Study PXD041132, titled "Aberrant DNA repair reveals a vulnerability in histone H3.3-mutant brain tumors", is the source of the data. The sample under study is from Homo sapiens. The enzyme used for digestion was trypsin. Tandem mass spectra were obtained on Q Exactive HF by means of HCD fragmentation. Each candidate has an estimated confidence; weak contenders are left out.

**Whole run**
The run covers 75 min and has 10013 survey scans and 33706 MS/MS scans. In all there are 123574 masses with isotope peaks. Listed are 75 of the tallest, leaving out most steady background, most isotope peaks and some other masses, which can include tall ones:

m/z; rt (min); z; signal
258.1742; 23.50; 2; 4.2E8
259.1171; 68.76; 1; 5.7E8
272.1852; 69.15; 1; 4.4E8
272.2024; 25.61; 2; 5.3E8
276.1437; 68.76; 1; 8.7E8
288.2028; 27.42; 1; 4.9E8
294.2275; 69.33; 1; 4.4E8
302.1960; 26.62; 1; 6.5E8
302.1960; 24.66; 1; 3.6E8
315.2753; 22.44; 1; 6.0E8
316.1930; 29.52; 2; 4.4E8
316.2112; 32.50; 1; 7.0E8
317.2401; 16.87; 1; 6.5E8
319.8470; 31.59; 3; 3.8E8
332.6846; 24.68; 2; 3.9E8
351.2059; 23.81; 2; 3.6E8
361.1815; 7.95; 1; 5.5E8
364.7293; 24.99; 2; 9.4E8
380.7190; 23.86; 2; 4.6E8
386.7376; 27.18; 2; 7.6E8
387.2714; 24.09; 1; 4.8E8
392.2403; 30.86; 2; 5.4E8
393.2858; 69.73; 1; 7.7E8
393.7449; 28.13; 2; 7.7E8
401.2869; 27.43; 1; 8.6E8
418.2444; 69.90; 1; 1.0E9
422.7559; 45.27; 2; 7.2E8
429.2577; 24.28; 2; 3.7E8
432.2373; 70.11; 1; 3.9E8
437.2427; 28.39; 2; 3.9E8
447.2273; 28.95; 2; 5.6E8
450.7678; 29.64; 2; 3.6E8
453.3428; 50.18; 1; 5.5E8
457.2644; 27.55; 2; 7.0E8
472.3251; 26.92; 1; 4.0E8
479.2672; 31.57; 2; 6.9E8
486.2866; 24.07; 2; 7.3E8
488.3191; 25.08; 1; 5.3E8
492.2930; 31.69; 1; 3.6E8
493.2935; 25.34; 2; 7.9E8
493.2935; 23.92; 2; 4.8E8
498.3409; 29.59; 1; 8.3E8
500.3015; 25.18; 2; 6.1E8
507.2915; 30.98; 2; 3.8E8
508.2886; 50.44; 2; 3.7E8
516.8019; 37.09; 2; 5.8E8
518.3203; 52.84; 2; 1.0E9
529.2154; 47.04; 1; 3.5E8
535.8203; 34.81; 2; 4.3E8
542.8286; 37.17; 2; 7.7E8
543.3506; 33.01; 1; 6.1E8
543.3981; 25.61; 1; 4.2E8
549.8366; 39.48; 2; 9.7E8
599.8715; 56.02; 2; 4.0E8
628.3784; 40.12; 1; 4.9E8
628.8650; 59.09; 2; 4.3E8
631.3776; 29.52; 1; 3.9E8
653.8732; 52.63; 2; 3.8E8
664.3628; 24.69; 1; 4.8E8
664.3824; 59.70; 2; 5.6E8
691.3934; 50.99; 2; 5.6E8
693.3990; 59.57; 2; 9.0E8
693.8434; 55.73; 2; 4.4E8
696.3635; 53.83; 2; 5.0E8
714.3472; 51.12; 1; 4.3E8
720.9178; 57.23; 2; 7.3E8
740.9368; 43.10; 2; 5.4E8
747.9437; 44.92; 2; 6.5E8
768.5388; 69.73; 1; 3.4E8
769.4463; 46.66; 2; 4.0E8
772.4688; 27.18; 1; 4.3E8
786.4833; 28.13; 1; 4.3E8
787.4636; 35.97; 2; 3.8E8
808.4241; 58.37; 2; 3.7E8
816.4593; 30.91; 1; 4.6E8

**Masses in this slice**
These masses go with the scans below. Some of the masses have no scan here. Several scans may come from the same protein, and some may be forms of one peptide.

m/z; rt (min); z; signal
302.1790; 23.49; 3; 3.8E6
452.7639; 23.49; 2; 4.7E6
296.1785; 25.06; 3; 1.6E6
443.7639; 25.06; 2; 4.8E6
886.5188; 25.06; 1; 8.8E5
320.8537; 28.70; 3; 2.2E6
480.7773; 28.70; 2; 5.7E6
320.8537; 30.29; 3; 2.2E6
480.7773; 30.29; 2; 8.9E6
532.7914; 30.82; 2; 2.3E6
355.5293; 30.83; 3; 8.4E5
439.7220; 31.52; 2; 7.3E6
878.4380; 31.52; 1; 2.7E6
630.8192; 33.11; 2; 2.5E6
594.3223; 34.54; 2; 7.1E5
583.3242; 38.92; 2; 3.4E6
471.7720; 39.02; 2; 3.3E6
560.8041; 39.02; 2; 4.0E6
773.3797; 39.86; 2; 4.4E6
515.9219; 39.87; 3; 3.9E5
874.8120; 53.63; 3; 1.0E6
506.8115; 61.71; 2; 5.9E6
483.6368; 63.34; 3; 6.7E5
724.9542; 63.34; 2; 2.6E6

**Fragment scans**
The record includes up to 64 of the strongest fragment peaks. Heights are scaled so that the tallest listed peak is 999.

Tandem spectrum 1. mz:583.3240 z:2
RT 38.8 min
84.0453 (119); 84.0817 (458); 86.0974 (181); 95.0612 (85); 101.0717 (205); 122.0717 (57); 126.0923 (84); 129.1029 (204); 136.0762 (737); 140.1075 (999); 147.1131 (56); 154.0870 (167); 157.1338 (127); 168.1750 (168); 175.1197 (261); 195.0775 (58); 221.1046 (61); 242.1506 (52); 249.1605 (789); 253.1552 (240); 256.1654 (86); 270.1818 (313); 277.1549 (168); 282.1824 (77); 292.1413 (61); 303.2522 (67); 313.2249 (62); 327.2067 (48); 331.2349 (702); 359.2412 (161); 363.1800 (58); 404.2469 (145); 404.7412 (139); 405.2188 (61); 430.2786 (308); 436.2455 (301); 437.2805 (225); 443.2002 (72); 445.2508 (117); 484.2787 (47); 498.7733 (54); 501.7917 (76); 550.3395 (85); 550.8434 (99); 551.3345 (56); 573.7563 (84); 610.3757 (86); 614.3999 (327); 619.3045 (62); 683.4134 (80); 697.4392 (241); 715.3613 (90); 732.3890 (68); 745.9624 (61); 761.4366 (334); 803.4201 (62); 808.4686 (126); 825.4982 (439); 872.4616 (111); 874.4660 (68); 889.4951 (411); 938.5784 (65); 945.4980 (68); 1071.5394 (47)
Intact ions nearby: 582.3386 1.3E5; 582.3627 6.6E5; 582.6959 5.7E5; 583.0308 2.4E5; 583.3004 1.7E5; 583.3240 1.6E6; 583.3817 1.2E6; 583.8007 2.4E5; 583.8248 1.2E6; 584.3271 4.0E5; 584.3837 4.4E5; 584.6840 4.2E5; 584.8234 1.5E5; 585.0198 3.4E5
Match: YLQM[Oxidation]K[Propionyl]AK[Propionyl]R (confidence 90%)
Protein: Cytosolic acyl coenzyme A thioester hydrolase (ACOT7, O00154)
Peak identities: 249.1605 [a2], 136.0762 [immonium Y], 825.4982 [y6-CH4SO], 889.4951 [y6], 761.4366 [y5], 614.3999 [y4], 430.2786 [y3], 175.1197 [y1], 697.4392 [y5-CH4SO], 101.0717 [immonium Q], 86.0974 [immonium L/I], 277.1549 [b2], 359.2412 [y2], 84.0453 [immonium Q-NH3], 445.2508 [y6²⁺], 872.4616 [y6-NH3], 501.7917 [y7²⁺], 938.5784 [y7-CH4SO], 405.2188 [b3]

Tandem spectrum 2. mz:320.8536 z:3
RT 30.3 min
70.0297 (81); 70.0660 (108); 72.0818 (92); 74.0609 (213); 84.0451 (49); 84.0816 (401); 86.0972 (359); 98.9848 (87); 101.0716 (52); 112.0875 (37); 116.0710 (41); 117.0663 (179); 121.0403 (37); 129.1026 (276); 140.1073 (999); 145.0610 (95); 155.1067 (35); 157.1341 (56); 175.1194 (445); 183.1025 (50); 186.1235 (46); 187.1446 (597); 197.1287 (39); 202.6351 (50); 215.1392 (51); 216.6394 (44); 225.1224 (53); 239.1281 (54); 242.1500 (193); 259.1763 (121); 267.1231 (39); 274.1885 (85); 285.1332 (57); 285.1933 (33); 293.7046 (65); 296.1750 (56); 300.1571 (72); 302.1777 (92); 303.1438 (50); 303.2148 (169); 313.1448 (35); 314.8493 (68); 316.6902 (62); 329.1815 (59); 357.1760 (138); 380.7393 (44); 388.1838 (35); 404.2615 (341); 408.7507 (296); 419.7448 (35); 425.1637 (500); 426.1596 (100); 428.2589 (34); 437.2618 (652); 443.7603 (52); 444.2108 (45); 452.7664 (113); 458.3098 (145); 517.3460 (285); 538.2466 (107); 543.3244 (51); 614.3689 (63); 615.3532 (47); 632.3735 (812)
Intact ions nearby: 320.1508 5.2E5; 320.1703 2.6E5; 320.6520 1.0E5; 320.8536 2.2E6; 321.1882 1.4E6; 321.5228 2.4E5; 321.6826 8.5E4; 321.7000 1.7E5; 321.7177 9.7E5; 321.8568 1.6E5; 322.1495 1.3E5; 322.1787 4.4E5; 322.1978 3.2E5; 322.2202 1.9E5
Match: SGK[Propionyl]DLTKR (confidence 90%)
Protein: Protein SET (SET, Q01105)
Peak identities: 632.3735 [y5], 437.2618 [y7²⁺], 187.1446 [LT-CO internal], 175.1194 [y1], 84.0816 [immonium K-NH3], 86.0972 [immonium L/I], 404.2615 [y3], 408.7507 [y6²⁺], 517.3460 [y4], 74.0609 [immonium T], 242.1500 [GK[Propionyl] internal], 117.0663 [a2], 303.2148 [y2], 357.1760 [GK[Propionyl]D internal], 259.1763 [y4²⁺], 145.0610 [b2], 300.1571 [K[Propionyl]D internal], 314.8493 [p-H2O³⁺], 614.3689 [y5-H2O], 316.6902 [y5²⁺], 329.1815 [b3], 215.1392 [LT internal], 202.6351 [y3²⁺], 615.3532 [y5-NH3], 444.2108 [b4], 197.1287 [LT-H2O internal], 112.0875 [immonium R-NH3], 428.2589 [y7-H2O²⁺]

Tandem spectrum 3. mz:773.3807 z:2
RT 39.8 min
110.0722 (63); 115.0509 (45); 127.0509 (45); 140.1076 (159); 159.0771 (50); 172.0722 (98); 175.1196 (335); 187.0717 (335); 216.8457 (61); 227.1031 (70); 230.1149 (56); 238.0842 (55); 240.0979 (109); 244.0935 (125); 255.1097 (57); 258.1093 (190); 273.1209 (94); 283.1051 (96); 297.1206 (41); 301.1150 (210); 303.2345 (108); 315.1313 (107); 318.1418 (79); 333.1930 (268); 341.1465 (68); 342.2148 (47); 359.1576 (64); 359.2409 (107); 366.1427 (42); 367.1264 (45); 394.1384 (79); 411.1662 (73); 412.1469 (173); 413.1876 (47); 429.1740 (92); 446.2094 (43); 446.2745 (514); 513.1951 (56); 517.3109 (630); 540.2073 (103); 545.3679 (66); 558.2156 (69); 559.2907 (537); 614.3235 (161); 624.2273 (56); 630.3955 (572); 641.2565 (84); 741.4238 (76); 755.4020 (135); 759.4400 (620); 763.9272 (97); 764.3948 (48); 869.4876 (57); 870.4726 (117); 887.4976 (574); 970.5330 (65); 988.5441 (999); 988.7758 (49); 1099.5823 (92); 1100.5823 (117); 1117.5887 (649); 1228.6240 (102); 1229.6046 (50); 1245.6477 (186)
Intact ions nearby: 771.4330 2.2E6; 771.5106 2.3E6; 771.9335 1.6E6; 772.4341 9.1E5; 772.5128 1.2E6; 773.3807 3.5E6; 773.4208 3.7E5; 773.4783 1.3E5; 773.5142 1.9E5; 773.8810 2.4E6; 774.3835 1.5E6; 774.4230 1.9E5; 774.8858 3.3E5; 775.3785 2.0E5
Match: GGGEQETQELASK[Propionyl]R (confidence 90%)
Protein: Transcriptional regulator protein Pur-beta (PURB, Q96QR8)
Peak identities: 988.5441 [y8], 1117.5887 [y9], 517.3109 [y4], 759.4400 [y6], 887.4976 [y7], 630.3955 [y5], 446.2745 [y3], 187.0717 [GE internal], 175.1196 [y1], 301.1150 [b4], 258.1093 [EQ internal], 1245.6477 [y10], 412.1469 [b5-NH3], 614.3235 [y10-H2O²⁺], 244.0935 [GGE internal], 870.4726 [y7-NH3], 1100.5823 [y9-H2O iso1], 240.0979 [EQ-H2O internal], 359.2409 [y2], 315.1313 [GEQ internal], 540.2073 [b6-H2O], 1228.6240 [y10-NH3], 172.0722 [b3], 283.1051 [b4-H2O], 273.1209 [a4], 429.1740 [b5], 1099.5823 [y9-H2O], 641.2565 [b7-H2O], 741.4238 [y6-H2O], 411.1662 [b5-H2O], 558.2156 [b6], 341.1465 [QET-H2O internal], 970.5330 [y8-H2O], 359.1576 [QET internal], 869.4876 [y7-H2O], 230.1149 [TQ internal], 159.0771 [AS internal], 342.2148 [y2-NH3], 115.0509 [b2], 297.1206 [GEQ-H2O internal]

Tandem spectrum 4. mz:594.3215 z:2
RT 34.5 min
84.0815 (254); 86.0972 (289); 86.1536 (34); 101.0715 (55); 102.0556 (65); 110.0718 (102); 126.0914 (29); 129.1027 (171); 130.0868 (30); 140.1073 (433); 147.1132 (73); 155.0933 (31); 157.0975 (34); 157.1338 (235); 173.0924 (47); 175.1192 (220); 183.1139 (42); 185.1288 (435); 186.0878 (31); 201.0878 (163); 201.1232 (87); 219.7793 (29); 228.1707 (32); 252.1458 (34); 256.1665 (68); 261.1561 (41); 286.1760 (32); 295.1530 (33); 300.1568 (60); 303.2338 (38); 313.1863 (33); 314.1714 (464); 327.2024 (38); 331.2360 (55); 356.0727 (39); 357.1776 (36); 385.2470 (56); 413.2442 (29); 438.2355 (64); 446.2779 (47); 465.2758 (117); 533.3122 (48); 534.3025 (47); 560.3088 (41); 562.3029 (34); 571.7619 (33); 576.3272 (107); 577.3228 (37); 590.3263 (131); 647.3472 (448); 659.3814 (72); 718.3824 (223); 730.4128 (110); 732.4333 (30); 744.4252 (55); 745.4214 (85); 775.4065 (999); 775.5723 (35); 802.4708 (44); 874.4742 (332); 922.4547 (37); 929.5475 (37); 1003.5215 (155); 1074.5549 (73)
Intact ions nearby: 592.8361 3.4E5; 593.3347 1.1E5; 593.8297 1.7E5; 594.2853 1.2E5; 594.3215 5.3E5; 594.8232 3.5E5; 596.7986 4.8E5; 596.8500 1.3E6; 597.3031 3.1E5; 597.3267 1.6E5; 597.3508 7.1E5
Match: IAEVGAGGSK[Propionyl]SR (confidence 90%)
Protein: Transcriptional regulator protein Pur-beta (PURB, Q96QR8)
Peak identities: 775.4065 [y8], 314.1714 [b3], 647.3472 [y6], 185.1288 [b2], 874.4742 [y9], 86.0972 [immonium L/I], 157.1338 [a2], 718.3824 [y7], 175.1192 [y1], 129.1027 [VG-CO internal], 201.0878 [AE internal], 1003.5215 [y10], 590.3263 [y5], 1074.5549 [y11], 102.0556 [immonium E], 300.1568 [AEV internal], 385.2470 [a4], 173.0924 [AE-CO internal], 357.1776 [AEVG internal], 157.0975 [VG internal], 286.1760 [a3], 186.0878 [GAG internal], 413.2442 [b4]

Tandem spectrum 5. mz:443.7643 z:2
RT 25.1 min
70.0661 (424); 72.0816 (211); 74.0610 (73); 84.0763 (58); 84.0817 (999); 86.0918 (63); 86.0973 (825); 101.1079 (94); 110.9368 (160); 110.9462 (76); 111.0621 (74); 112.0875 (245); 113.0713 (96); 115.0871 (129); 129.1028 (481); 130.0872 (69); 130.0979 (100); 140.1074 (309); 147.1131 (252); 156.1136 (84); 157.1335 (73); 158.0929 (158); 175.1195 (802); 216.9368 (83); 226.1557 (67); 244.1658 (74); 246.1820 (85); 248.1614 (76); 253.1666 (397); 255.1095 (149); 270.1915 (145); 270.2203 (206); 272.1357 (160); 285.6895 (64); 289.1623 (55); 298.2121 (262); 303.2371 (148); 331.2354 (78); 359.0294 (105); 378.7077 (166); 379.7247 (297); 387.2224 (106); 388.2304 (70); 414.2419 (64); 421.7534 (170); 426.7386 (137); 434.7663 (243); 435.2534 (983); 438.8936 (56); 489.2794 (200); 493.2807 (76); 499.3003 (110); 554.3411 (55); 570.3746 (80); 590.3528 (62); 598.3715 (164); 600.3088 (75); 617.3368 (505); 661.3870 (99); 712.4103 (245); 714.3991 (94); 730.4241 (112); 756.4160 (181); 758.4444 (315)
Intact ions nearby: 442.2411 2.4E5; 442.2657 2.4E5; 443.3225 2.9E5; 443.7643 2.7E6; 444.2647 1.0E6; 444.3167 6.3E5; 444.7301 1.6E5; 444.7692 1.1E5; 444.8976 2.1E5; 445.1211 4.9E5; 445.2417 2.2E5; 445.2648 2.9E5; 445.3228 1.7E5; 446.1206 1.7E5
Match: IRQTVNR (confidence 99%)
Protein: Transcriptional regulator protein Pur-beta (PURB, Q96QR8) (or a close relative)
Peak identities: 435.2534 [p-NH3²⁺], 86.0973 [immonium L/I], 175.1195 [y1], 617.3368 [y5], 253.1666 [b2-NH3], 112.0875 [immonium R-NH3], 712.4103 [b6], 72.0816 [immonium V], 489.2794 [y4], 756.4160 [y6-NH3], 378.7077 [y6-NH3²⁺], 598.3715 [b5], 272.1357 [y2-NH3], 158.0929 [y1-NH3], 270.1915 [b2], 499.3003 [b4], 387.2224 [y6²⁺], 570.3746 [a5], 600.3088 [y5-NH3], 74.0610 [immonium T], 388.2304 [y3], 289.1623 [y2]

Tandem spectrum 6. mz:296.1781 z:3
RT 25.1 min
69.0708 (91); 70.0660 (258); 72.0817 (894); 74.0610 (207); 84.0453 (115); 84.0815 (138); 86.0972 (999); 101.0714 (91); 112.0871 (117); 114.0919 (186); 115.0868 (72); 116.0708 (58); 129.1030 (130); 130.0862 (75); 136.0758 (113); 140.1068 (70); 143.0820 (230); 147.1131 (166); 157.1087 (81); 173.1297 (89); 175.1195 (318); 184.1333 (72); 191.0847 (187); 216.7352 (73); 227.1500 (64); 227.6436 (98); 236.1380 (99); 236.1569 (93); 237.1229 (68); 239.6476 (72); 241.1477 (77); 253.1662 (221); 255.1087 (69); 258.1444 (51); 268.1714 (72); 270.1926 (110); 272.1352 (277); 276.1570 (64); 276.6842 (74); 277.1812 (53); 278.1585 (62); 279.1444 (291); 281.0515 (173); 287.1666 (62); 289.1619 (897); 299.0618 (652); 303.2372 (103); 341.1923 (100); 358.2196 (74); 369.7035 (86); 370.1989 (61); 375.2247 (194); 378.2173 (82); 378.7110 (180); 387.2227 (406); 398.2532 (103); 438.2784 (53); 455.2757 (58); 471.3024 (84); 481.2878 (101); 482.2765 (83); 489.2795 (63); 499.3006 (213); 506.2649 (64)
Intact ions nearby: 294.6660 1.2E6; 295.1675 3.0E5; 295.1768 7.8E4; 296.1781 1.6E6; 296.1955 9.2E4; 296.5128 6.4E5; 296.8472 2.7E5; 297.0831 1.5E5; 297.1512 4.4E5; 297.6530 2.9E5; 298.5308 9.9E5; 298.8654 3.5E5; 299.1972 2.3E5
The same neutral mass as scan 5, in a different charge state and at about the same time. The peaks in common include that scan's b2, b4, y1, y2, y4 and y6²⁺.
Match: IRQTVNR (confidence 99%)
Protein: Transcriptional regulator protein Pur-beta (PURB, Q96QR8) (or a close relative)
Peak identities: 86.0972 [immonium L/I], 289.1619 [y2], 72.0817 [immonium V], 387.2227 [y6²⁺], 175.1195 [y1], 272.1352 [y2-NH3], 253.1662 [b2-NH3], 499.3006 [b4], 74.0610 [immonium T], 378.7110 [y6-NH3²⁺], 112.0871 [immonium R-NH3], 84.0453 [immonium Q-NH3], 270.1926 [b2], 398.2532 [b3], 481.2878 [b4-H2O], 236.1380 [y4-H2O²⁺], 101.0714 [immonium Q], 471.3024 [a4], 482.2765 [b4-NH3], 378.2173 [y6-H2O²⁺], 157.1087 [y1-H2O], 241.1477 [b4-H2O²⁺], 489.2795 [y4]

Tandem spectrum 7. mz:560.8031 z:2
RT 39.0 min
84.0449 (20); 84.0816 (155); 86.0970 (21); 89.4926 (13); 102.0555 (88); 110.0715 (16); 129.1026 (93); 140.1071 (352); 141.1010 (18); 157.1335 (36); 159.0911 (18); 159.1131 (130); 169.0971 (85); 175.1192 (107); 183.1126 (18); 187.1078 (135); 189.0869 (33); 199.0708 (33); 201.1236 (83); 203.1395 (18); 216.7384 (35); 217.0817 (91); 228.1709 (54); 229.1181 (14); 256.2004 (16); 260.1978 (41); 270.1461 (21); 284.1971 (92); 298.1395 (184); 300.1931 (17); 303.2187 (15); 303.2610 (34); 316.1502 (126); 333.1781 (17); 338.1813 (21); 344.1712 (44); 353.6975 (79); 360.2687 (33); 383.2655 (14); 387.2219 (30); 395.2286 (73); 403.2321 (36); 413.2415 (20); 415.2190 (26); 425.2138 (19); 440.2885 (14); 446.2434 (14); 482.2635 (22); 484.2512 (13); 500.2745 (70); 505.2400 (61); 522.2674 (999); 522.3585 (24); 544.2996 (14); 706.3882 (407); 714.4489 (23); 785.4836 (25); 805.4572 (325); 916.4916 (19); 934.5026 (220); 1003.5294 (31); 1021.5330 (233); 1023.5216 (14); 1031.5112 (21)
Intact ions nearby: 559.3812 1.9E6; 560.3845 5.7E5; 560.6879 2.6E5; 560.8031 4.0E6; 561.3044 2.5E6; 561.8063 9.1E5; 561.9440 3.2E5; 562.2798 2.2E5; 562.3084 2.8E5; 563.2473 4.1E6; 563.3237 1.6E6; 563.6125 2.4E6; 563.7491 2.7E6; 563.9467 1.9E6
Match: VSEVK[Propionyl]PSYR (confidence 90%)
Protein: Transcriptional regulator protein Pur-beta (PURB, Q96QR8)
Peak identities: 522.2674 [y4], 706.3882 [y5], 805.4572 [y6], 1021.5330 [y8], 934.5026 [y7], 298.1395 [b3-H2O], 187.1078 [b2], 159.1131 [a2], 316.1502 [b3], 175.1192 [y1], 284.1971 [VK[Propionyl] internal], 217.0817 [SE internal], 102.0555 [immonium E], 169.0971 [b2-H2O], 201.1236 [EV-CO internal], 353.6975 [y5²⁺], 395.2286 [EVK[Propionyl]-H2O internal], 500.2745 [SEVK[Propionyl] internal], 505.2400 [y4-NH3], 403.2321 [y6²⁺], 199.0708 [SE-H2O internal], 189.0869 [SE-CO internal], 1003.5294 [y8-H2O], 387.2219 [a4], 415.2190 [b4], 338.1813 [y2], 84.0449 [immonium E-H2O], 413.2415 [EVK[Propionyl] internal], 425.2138 [y3], 916.4916 [y7-H2O], 256.2004 [VK[Propionyl]-CO internal], 229.1181 [EV internal]

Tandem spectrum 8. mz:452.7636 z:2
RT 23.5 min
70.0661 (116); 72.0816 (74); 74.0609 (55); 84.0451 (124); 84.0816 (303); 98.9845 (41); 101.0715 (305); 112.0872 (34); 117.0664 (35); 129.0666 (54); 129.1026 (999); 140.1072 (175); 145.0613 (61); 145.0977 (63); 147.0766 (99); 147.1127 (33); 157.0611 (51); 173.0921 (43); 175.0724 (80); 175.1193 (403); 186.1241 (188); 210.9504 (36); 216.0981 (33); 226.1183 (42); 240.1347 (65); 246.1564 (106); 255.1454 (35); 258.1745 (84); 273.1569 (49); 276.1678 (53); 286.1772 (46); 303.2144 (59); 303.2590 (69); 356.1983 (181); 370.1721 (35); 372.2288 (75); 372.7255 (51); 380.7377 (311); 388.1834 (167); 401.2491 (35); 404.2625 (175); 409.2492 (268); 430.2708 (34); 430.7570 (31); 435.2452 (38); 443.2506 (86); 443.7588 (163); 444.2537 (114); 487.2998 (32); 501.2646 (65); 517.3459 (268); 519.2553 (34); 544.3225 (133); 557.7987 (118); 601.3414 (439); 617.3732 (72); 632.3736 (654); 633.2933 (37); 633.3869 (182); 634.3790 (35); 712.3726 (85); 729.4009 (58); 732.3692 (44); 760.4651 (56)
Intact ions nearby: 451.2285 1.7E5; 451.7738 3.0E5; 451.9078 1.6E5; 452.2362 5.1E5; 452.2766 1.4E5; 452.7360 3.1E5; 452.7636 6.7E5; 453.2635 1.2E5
Compared with scan 2, this peptide measures about 56.03 Da lighter. Recurring here: that scan's b2, y1, y2, y3, y4 and y5. Shifted by that mass, divided by the ion's charge: that scan's b3 to 273.1569, b4 to 388.1834, y6²⁺ to 380.7377, y7²⁺ to 409.2492.
Match: SGKDLTKR (confidence 99%)
Protein: Protein SET (SET, Q01105)
Peak identities: 632.3736 [y5], 175.1193 [y1], 380.7377 [y6²⁺], 84.0816 [immonium K-NH3], 409.2492 [y7²⁺], 517.3459 [y4], 404.2625 [y3], 388.1834 [b4], 443.7588 [p-H2O²⁺], 444.2537 [p-NH3²⁺], 372.2288 [y6-NH3²⁺], 501.2646 [b5], 145.0613 [b2], 303.2144 [y2], 760.4651 [y6], 74.0609 [immonium T], 273.1569 [b3], 117.0664 [a2], 255.1454 [b3-H2O], 370.1721 [b4-H2O], 112.0872 [immonium R-NH3]

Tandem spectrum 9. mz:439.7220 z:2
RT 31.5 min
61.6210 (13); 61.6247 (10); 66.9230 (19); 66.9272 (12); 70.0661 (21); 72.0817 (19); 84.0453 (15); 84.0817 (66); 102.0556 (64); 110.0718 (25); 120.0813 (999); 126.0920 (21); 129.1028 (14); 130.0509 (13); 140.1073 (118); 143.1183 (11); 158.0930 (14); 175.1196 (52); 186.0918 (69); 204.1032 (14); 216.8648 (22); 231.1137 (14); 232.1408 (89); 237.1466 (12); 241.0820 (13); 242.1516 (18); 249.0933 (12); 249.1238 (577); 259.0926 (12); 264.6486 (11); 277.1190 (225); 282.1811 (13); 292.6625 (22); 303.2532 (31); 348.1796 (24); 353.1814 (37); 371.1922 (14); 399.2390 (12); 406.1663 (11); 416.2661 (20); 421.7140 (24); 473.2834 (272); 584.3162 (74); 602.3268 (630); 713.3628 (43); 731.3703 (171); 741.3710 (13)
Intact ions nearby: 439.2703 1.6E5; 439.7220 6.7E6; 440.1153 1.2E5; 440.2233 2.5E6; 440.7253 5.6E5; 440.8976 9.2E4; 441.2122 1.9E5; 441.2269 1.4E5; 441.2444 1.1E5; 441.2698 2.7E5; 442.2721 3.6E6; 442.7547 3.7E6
Match: FEEGK[Propionyl]GR (confidence 90%)
Protein: Cytosolic acyl coenzyme A thioester hydrolase (ACOT7, O00154)
Peak identities: 120.0813 [immonium F], 602.3268 [y5], 249.1238 [a2], 473.2834 [y4], 277.1190 [b2], 731.3703 [y6], 232.1408 [y2], 584.3162 [y5-H2O], 102.0556 [immonium E], 175.1196 [y1], 713.3628 [y6-H2O], 353.1814 [EGK[Propionyl]-H2O internal], 292.6625 [y5-H2O²⁺], 416.2661 [y3], 242.1516 [GK[Propionyl] internal], 84.0453 [immonium E-H2O], 158.0930 [y1-NH3], 371.1922 [EGK[Propionyl] internal], 241.0820 [EE-H2O internal], 259.0926 [EE internal], 399.2390 [y3-NH3], 237.1466 [y4²⁺], 406.1663 [b3]

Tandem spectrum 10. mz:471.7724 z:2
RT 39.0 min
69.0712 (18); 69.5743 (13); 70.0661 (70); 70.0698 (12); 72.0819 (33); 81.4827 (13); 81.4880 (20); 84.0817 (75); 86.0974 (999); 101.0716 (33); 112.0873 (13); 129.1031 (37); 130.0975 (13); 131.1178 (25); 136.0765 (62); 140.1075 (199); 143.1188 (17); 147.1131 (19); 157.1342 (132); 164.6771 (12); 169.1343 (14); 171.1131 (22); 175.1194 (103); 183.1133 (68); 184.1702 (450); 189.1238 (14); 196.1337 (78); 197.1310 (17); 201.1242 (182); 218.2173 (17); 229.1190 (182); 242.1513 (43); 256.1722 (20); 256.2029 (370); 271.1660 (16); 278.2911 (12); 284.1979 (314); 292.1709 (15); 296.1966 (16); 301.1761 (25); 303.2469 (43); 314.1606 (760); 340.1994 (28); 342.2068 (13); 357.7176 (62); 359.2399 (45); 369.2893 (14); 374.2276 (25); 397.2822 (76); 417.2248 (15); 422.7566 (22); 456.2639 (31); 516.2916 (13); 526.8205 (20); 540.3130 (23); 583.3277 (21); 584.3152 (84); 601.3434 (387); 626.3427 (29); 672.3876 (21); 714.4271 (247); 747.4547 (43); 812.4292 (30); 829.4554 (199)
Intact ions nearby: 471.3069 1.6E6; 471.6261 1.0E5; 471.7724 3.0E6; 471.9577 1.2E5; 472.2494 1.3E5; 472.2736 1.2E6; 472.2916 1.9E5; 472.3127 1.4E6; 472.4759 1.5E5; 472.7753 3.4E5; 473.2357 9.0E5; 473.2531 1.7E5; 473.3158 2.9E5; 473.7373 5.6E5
Match: LDIQNK[Propionyl]R (confidence 85%)
Protein: Transcriptional regulator protein Pur-beta (PURB, Q96QR8)
Peak identities: 86.0974 [immonium L/I], 601.3434 [y4], 714.4271 [y5], 829.4554 [y6], 229.1190 [b2], 201.1242 [a2], 175.1194 [y1], 357.7176 [y5²⁺], 359.2399 [y2], 242.1513 [IQ internal], 101.0716 [immonium Q], 812.4292 [y6-NH3], 301.1761 [y4²⁺], 540.3130 [IQNK[Propionyl] internal], 112.0873 [immonium R-NH3], 342.2068 [b3]

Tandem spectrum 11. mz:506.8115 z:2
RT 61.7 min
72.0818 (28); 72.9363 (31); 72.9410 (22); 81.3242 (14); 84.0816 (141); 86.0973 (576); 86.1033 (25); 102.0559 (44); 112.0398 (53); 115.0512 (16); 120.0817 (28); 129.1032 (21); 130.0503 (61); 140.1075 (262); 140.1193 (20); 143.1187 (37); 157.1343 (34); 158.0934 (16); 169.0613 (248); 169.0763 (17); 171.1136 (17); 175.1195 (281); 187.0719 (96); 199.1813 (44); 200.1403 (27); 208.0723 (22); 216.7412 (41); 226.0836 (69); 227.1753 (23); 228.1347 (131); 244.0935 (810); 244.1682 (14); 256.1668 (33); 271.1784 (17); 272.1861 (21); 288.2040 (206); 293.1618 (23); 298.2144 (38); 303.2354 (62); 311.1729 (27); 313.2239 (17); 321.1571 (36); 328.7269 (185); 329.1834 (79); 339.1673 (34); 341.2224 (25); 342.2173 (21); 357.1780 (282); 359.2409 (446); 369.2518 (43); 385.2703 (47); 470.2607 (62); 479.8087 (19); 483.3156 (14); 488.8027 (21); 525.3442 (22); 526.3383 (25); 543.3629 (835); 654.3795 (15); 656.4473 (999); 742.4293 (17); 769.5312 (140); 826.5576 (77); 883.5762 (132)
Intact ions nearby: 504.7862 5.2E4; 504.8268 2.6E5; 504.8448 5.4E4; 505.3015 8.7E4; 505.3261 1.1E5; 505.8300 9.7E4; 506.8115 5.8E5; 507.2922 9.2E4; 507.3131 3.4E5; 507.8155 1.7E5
Match: ENLLALK[Propionyl]R (confidence 75%)
Peak identities: 656.4473 [y5], 543.3629 [y4], 244.0935 [b2], 86.0973 [immonium L/I], 359.2409 [y2], 357.1780 [b3], 175.1195 [y1], 328.7269 [y5²⁺], 769.5312 [y6], 883.5762 [y7], 228.1347 [NL internal], 329.1834 [a3], 226.0836 [b2-H2O], 470.2607 [b4], 385.2703 [y6²⁺], 102.0559 [a1], 199.1813 [LL-CO internal], 369.2518 [ALK[Propionyl] internal], 298.2144 [LK[Propionyl] internal], 339.1673 [b3-H2O], 200.1403 [NL-CO internal], 526.3383 [y4-NH3], 227.1753 [LL internal], 342.2173 [y2-NH3], 272.1861 [y4²⁺], 158.0934 [y1-NH3], 654.3795 [b6]

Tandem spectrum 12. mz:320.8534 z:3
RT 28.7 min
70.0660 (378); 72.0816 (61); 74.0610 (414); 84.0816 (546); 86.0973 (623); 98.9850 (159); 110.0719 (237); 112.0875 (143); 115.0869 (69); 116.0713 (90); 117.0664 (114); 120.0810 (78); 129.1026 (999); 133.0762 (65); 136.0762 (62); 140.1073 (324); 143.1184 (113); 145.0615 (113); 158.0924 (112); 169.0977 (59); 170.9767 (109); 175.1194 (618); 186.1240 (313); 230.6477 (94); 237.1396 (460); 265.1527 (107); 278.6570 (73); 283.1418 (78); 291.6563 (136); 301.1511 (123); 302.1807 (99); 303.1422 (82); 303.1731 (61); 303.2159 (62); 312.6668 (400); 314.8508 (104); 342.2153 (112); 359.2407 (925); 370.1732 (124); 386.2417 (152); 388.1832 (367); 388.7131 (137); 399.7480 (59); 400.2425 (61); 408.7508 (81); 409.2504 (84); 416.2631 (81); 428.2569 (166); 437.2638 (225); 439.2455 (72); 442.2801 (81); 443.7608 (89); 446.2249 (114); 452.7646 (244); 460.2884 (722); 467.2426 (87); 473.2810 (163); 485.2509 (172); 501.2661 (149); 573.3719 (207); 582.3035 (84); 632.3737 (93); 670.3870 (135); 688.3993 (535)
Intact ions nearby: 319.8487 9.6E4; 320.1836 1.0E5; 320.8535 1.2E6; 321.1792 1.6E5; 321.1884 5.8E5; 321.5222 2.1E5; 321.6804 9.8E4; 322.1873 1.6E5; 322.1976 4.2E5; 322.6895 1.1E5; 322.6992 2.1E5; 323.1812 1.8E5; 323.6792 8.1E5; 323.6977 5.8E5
Same precursor as scan 2, but 2 min earlier. A modification may sit on another residue here, which would move the fragments between the two sites. Recurring here: that scan's b2, y1, y6²⁺ and y7²⁺.
Match: SGKDLTK[Propionyl]R (confidence 90%)
Protein: Protein SET (SET, Q01105)
Peak identities: 359.2407 [y2], 460.2884 [y3], 86.0973 [immonium L/I], 175.1194 [y1], 84.0816 [immonium K-NH3], 688.3993 [y5], 74.0610 [immonium T], 388.1832 [b4], 186.1240 [GK internal], 437.2638 [y7²⁺], 573.3719 [y4], 428.2569 [y7-H2O²⁺], 501.2661 [b5], 112.0875 [immonium R-NH3], 670.3870 [y5-H2O], 370.1732 [b4-H2O], 301.1511 [GKD internal], 117.0664 [a2], 145.0615 [b2], 158.0924 [y1-NH3], 342.2153 [y2-NH3], 314.8508 [p-H2O³⁺], 230.6477 [y3²⁺], 409.2504 [y6²⁺ iso1], 442.2801 [y3-H2O], 408.7508 [y6²⁺], 399.7480 [y6-H2O²⁺]

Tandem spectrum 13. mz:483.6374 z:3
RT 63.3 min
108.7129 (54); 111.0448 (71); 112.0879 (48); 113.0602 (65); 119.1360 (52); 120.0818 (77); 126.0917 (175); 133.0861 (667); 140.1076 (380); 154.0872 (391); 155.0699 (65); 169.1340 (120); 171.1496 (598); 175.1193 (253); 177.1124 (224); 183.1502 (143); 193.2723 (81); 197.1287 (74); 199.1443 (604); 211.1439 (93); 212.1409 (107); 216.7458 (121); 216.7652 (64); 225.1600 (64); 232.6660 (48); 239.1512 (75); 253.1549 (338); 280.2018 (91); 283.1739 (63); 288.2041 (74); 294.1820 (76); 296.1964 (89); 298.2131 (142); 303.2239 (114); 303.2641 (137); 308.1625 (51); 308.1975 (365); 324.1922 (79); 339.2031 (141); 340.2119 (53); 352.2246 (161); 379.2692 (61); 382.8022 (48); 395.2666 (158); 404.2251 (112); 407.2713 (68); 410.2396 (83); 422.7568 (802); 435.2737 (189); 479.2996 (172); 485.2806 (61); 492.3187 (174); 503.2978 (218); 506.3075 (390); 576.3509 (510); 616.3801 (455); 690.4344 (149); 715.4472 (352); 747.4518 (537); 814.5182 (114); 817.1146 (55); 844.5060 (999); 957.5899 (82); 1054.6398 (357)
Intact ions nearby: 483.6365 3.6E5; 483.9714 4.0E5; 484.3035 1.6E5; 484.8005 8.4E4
Match: VVVPPLPGK[Propionyl]AFLR (confidence 90%)
Protein: Sorting nexin-3 (SNX3, O60493)
Peak identities: 844.5060 [y7], 422.7568 [y7²⁺], 199.1443 [b2], 171.1496 [a2], 747.4518 [y6], 576.3509 [y10²⁺], 506.3075 [y4], 308.1975 [PPL internal], 1054.6398 [y9], 175.1193 [y1], 435.2737 [y3], 492.3187 [b5], 479.2996 [y8²⁺], 395.2666 [b4], 690.4344 [y5], 183.1502 [PL-CO internal], 298.2131 [b3], 339.2031 [PGK[Propionyl] internal], 169.1340 [VP-CO internal], 211.1439 [PL internal], 280.2018 [b3-H2O], 296.1964 [VVP internal], 410.2396 [PGK[Propionyl]A internal], 957.5899 [y8], 120.0818 [immonium F], 294.1820 [VPP internal], 288.2041 [y2], 197.1287 [VP internal], 112.0879 [immonium R-NH3]

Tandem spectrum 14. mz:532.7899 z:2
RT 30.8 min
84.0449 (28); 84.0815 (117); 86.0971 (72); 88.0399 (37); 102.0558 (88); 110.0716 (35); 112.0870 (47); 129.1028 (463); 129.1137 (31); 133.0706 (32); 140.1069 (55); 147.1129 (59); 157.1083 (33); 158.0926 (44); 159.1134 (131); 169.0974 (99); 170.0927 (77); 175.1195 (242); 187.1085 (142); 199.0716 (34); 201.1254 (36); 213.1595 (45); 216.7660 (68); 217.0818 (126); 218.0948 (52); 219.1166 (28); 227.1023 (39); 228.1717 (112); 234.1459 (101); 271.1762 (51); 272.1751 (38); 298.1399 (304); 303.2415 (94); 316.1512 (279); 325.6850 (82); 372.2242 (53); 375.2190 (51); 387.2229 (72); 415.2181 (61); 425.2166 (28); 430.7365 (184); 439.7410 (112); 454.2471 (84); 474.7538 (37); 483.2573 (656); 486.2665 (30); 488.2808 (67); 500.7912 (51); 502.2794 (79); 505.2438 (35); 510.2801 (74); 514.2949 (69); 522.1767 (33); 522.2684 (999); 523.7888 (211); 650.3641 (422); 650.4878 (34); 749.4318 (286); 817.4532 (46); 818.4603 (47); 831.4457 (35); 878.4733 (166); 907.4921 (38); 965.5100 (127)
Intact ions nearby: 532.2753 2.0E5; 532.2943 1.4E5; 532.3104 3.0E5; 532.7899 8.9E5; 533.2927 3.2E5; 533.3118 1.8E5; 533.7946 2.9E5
Relative to scan 7, this peptide measures about 56.03 Da lighter. Shared peaks include scan 7's b2, b3, b4, y1, y3 and y4. Moved by the same mass, divided by the ion's charge: that scan's y5 to 650.3641, y5²⁺ to 325.6850, y6 to 749.4318, y6²⁺ to 375.2190, y7 to 878.4733.
Match: VSEVKPSYR (confidence 99%)
Protein: Transcriptional regulator protein Pur-beta (PURB, Q96QR8)
Peak identities: 522.2684 [y4], 483.2573 [y8²⁺], 650.3641 [y5], 298.1399 [b3-H2O], 749.4318 [y6], 316.1512 [b3], 175.1195 [y1], 523.7888 [p-H2O²⁺], 430.7365 [y7-H2O²⁺], 878.4733 [y7], 187.1085 [b2], 159.1134 [a2], 965.5100 [y8], 217.0818 [SE internal], 84.0815 [immonium K-NH3], 228.1717 [VK internal], 439.7410 [y7²⁺], 169.0974 [b2-H2O], 102.0558 [immonium E], 325.6850 [y5²⁺], 387.2229 [a4], 415.2181 [b4], 375.2190 [y6²⁺], 112.0870 [immonium R-NH3], 158.0926 [y1-NH3], 505.2438 [y4-NH3], 199.0716 [SE-H2O internal], 157.1083 [y1-H2O], 129.1137 [immonium R], 425.2166 [y3], 84.0449 [immonium E-H2O]

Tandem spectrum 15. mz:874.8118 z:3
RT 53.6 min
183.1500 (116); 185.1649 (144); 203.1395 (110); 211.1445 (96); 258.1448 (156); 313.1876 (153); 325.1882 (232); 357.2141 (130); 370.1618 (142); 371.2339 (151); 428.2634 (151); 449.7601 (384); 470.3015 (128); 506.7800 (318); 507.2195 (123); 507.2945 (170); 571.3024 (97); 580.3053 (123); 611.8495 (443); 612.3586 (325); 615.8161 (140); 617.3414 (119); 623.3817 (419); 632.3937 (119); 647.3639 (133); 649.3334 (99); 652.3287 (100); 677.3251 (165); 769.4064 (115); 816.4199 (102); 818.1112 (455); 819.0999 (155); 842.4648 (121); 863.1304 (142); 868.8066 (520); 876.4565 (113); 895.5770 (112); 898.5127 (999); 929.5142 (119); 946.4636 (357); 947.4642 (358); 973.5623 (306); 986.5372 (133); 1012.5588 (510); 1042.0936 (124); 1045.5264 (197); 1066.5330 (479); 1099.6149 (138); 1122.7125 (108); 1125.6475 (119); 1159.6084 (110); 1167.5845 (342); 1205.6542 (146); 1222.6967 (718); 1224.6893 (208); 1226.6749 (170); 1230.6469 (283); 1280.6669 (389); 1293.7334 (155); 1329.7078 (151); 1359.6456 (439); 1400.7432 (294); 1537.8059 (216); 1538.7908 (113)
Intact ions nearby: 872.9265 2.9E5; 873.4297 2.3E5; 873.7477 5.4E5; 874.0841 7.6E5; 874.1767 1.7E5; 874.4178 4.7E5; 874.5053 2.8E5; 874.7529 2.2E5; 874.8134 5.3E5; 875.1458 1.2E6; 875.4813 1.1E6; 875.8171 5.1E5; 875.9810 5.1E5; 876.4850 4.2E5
Match: VAPEEHPILLTEAPLNPK[Propionyl]ANREK (confidence 40%)
Protein: POTE ankyrin domain family member E (POTEE, Q6S8J3) (or a close relative), if the peptide is right
Peak identities: 898.5127 [y7], 1222.6967 [y10], 868.8066 [p-H2O³⁺], 1012.5588 [y8], 818.1112 [y21³⁺], 611.8495 [y10²⁺], 449.7601 [y7²⁺], 506.7800 [y8²⁺], 1400.7432 [b13], 325.1882 [PLN internal], 1226.6749 [y21²⁺], 258.1448 [y2-H2O], 1293.7334 [y11], 1329.7078 [b12], 1205.6542 [y10-NH3], 1099.6149 [b10], 986.5372 [b9], 647.3639 [y11²⁺], 617.3414 [y5], 1125.6475 [y9]

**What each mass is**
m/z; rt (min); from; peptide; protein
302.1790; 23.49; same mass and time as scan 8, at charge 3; SGKDLTKR; SET
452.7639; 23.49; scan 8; SGKDLTKR; SET
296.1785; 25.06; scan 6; IRQTVNR; PURB (or a close relative)
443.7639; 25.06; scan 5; IRQTVNR; PURB (or a close relative)
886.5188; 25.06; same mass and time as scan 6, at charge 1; IRQTVNR; PURB (or a close relative)
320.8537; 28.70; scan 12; SGKDLTK[Propionyl]R; SET
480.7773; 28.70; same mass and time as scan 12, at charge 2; SGKDLTK[Propionyl]R; SET
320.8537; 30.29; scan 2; SGK[Propionyl]DLTKR; SET
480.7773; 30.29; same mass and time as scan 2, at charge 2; SGK[Propionyl]DLTKR; SET
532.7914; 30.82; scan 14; VSEVKPSYR; PURB
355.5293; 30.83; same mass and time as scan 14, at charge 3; VSEVKPSYR; PURB
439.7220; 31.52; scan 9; FEEGK[Propionyl]GR; ACOT7
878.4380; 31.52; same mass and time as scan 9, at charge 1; FEEGK[Propionyl]GR; ACOT7
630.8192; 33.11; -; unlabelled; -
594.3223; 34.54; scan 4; IAEVGAGGSK[Propionyl]SR; PURB
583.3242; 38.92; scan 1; YLQM[Oxidation]K[Propionyl]AK[Propionyl]R; ACOT7
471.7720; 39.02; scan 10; LDIQNK[Propionyl]R; PURB
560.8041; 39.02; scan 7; VSEVK[Propionyl]PSYR; PURB
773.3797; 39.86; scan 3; GGGEQETQELASK[Propionyl]R; PURB
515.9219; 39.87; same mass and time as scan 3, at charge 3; GGGEQETQELASK[Propionyl]R; PURB
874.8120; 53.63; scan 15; VAPEEHPILLTEAPLNPK[Propionyl]ANREK (only a guess); POTEE (or a close relative), if the peptide is right
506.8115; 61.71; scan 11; ENLLALK[Propionyl]R (uncertain); -
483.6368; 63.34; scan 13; VVVPPLPGK[Propionyl]AFLR; SNX3
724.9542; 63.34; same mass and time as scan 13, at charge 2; VVVPPLPGK[Propionyl]AFLR; SNX3

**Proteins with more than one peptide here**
- Scans 1 and 9: 2 peptides of Cytosolic acyl coenzyme A thioester hydrolase (ACOT7, O00154). These scans cover residues 358-372 of its 380 residues.
- Scans 3, 4, 5, 6, 7, 10 and 14: 5 peptides of Transcriptional regulator protein Pur-beta (PURB, Q96QR8). These scans cover residues 25-45, 61-72, 146-152 and 247-255 of its 312 residues. 1 of the peptides could also come from a close relative.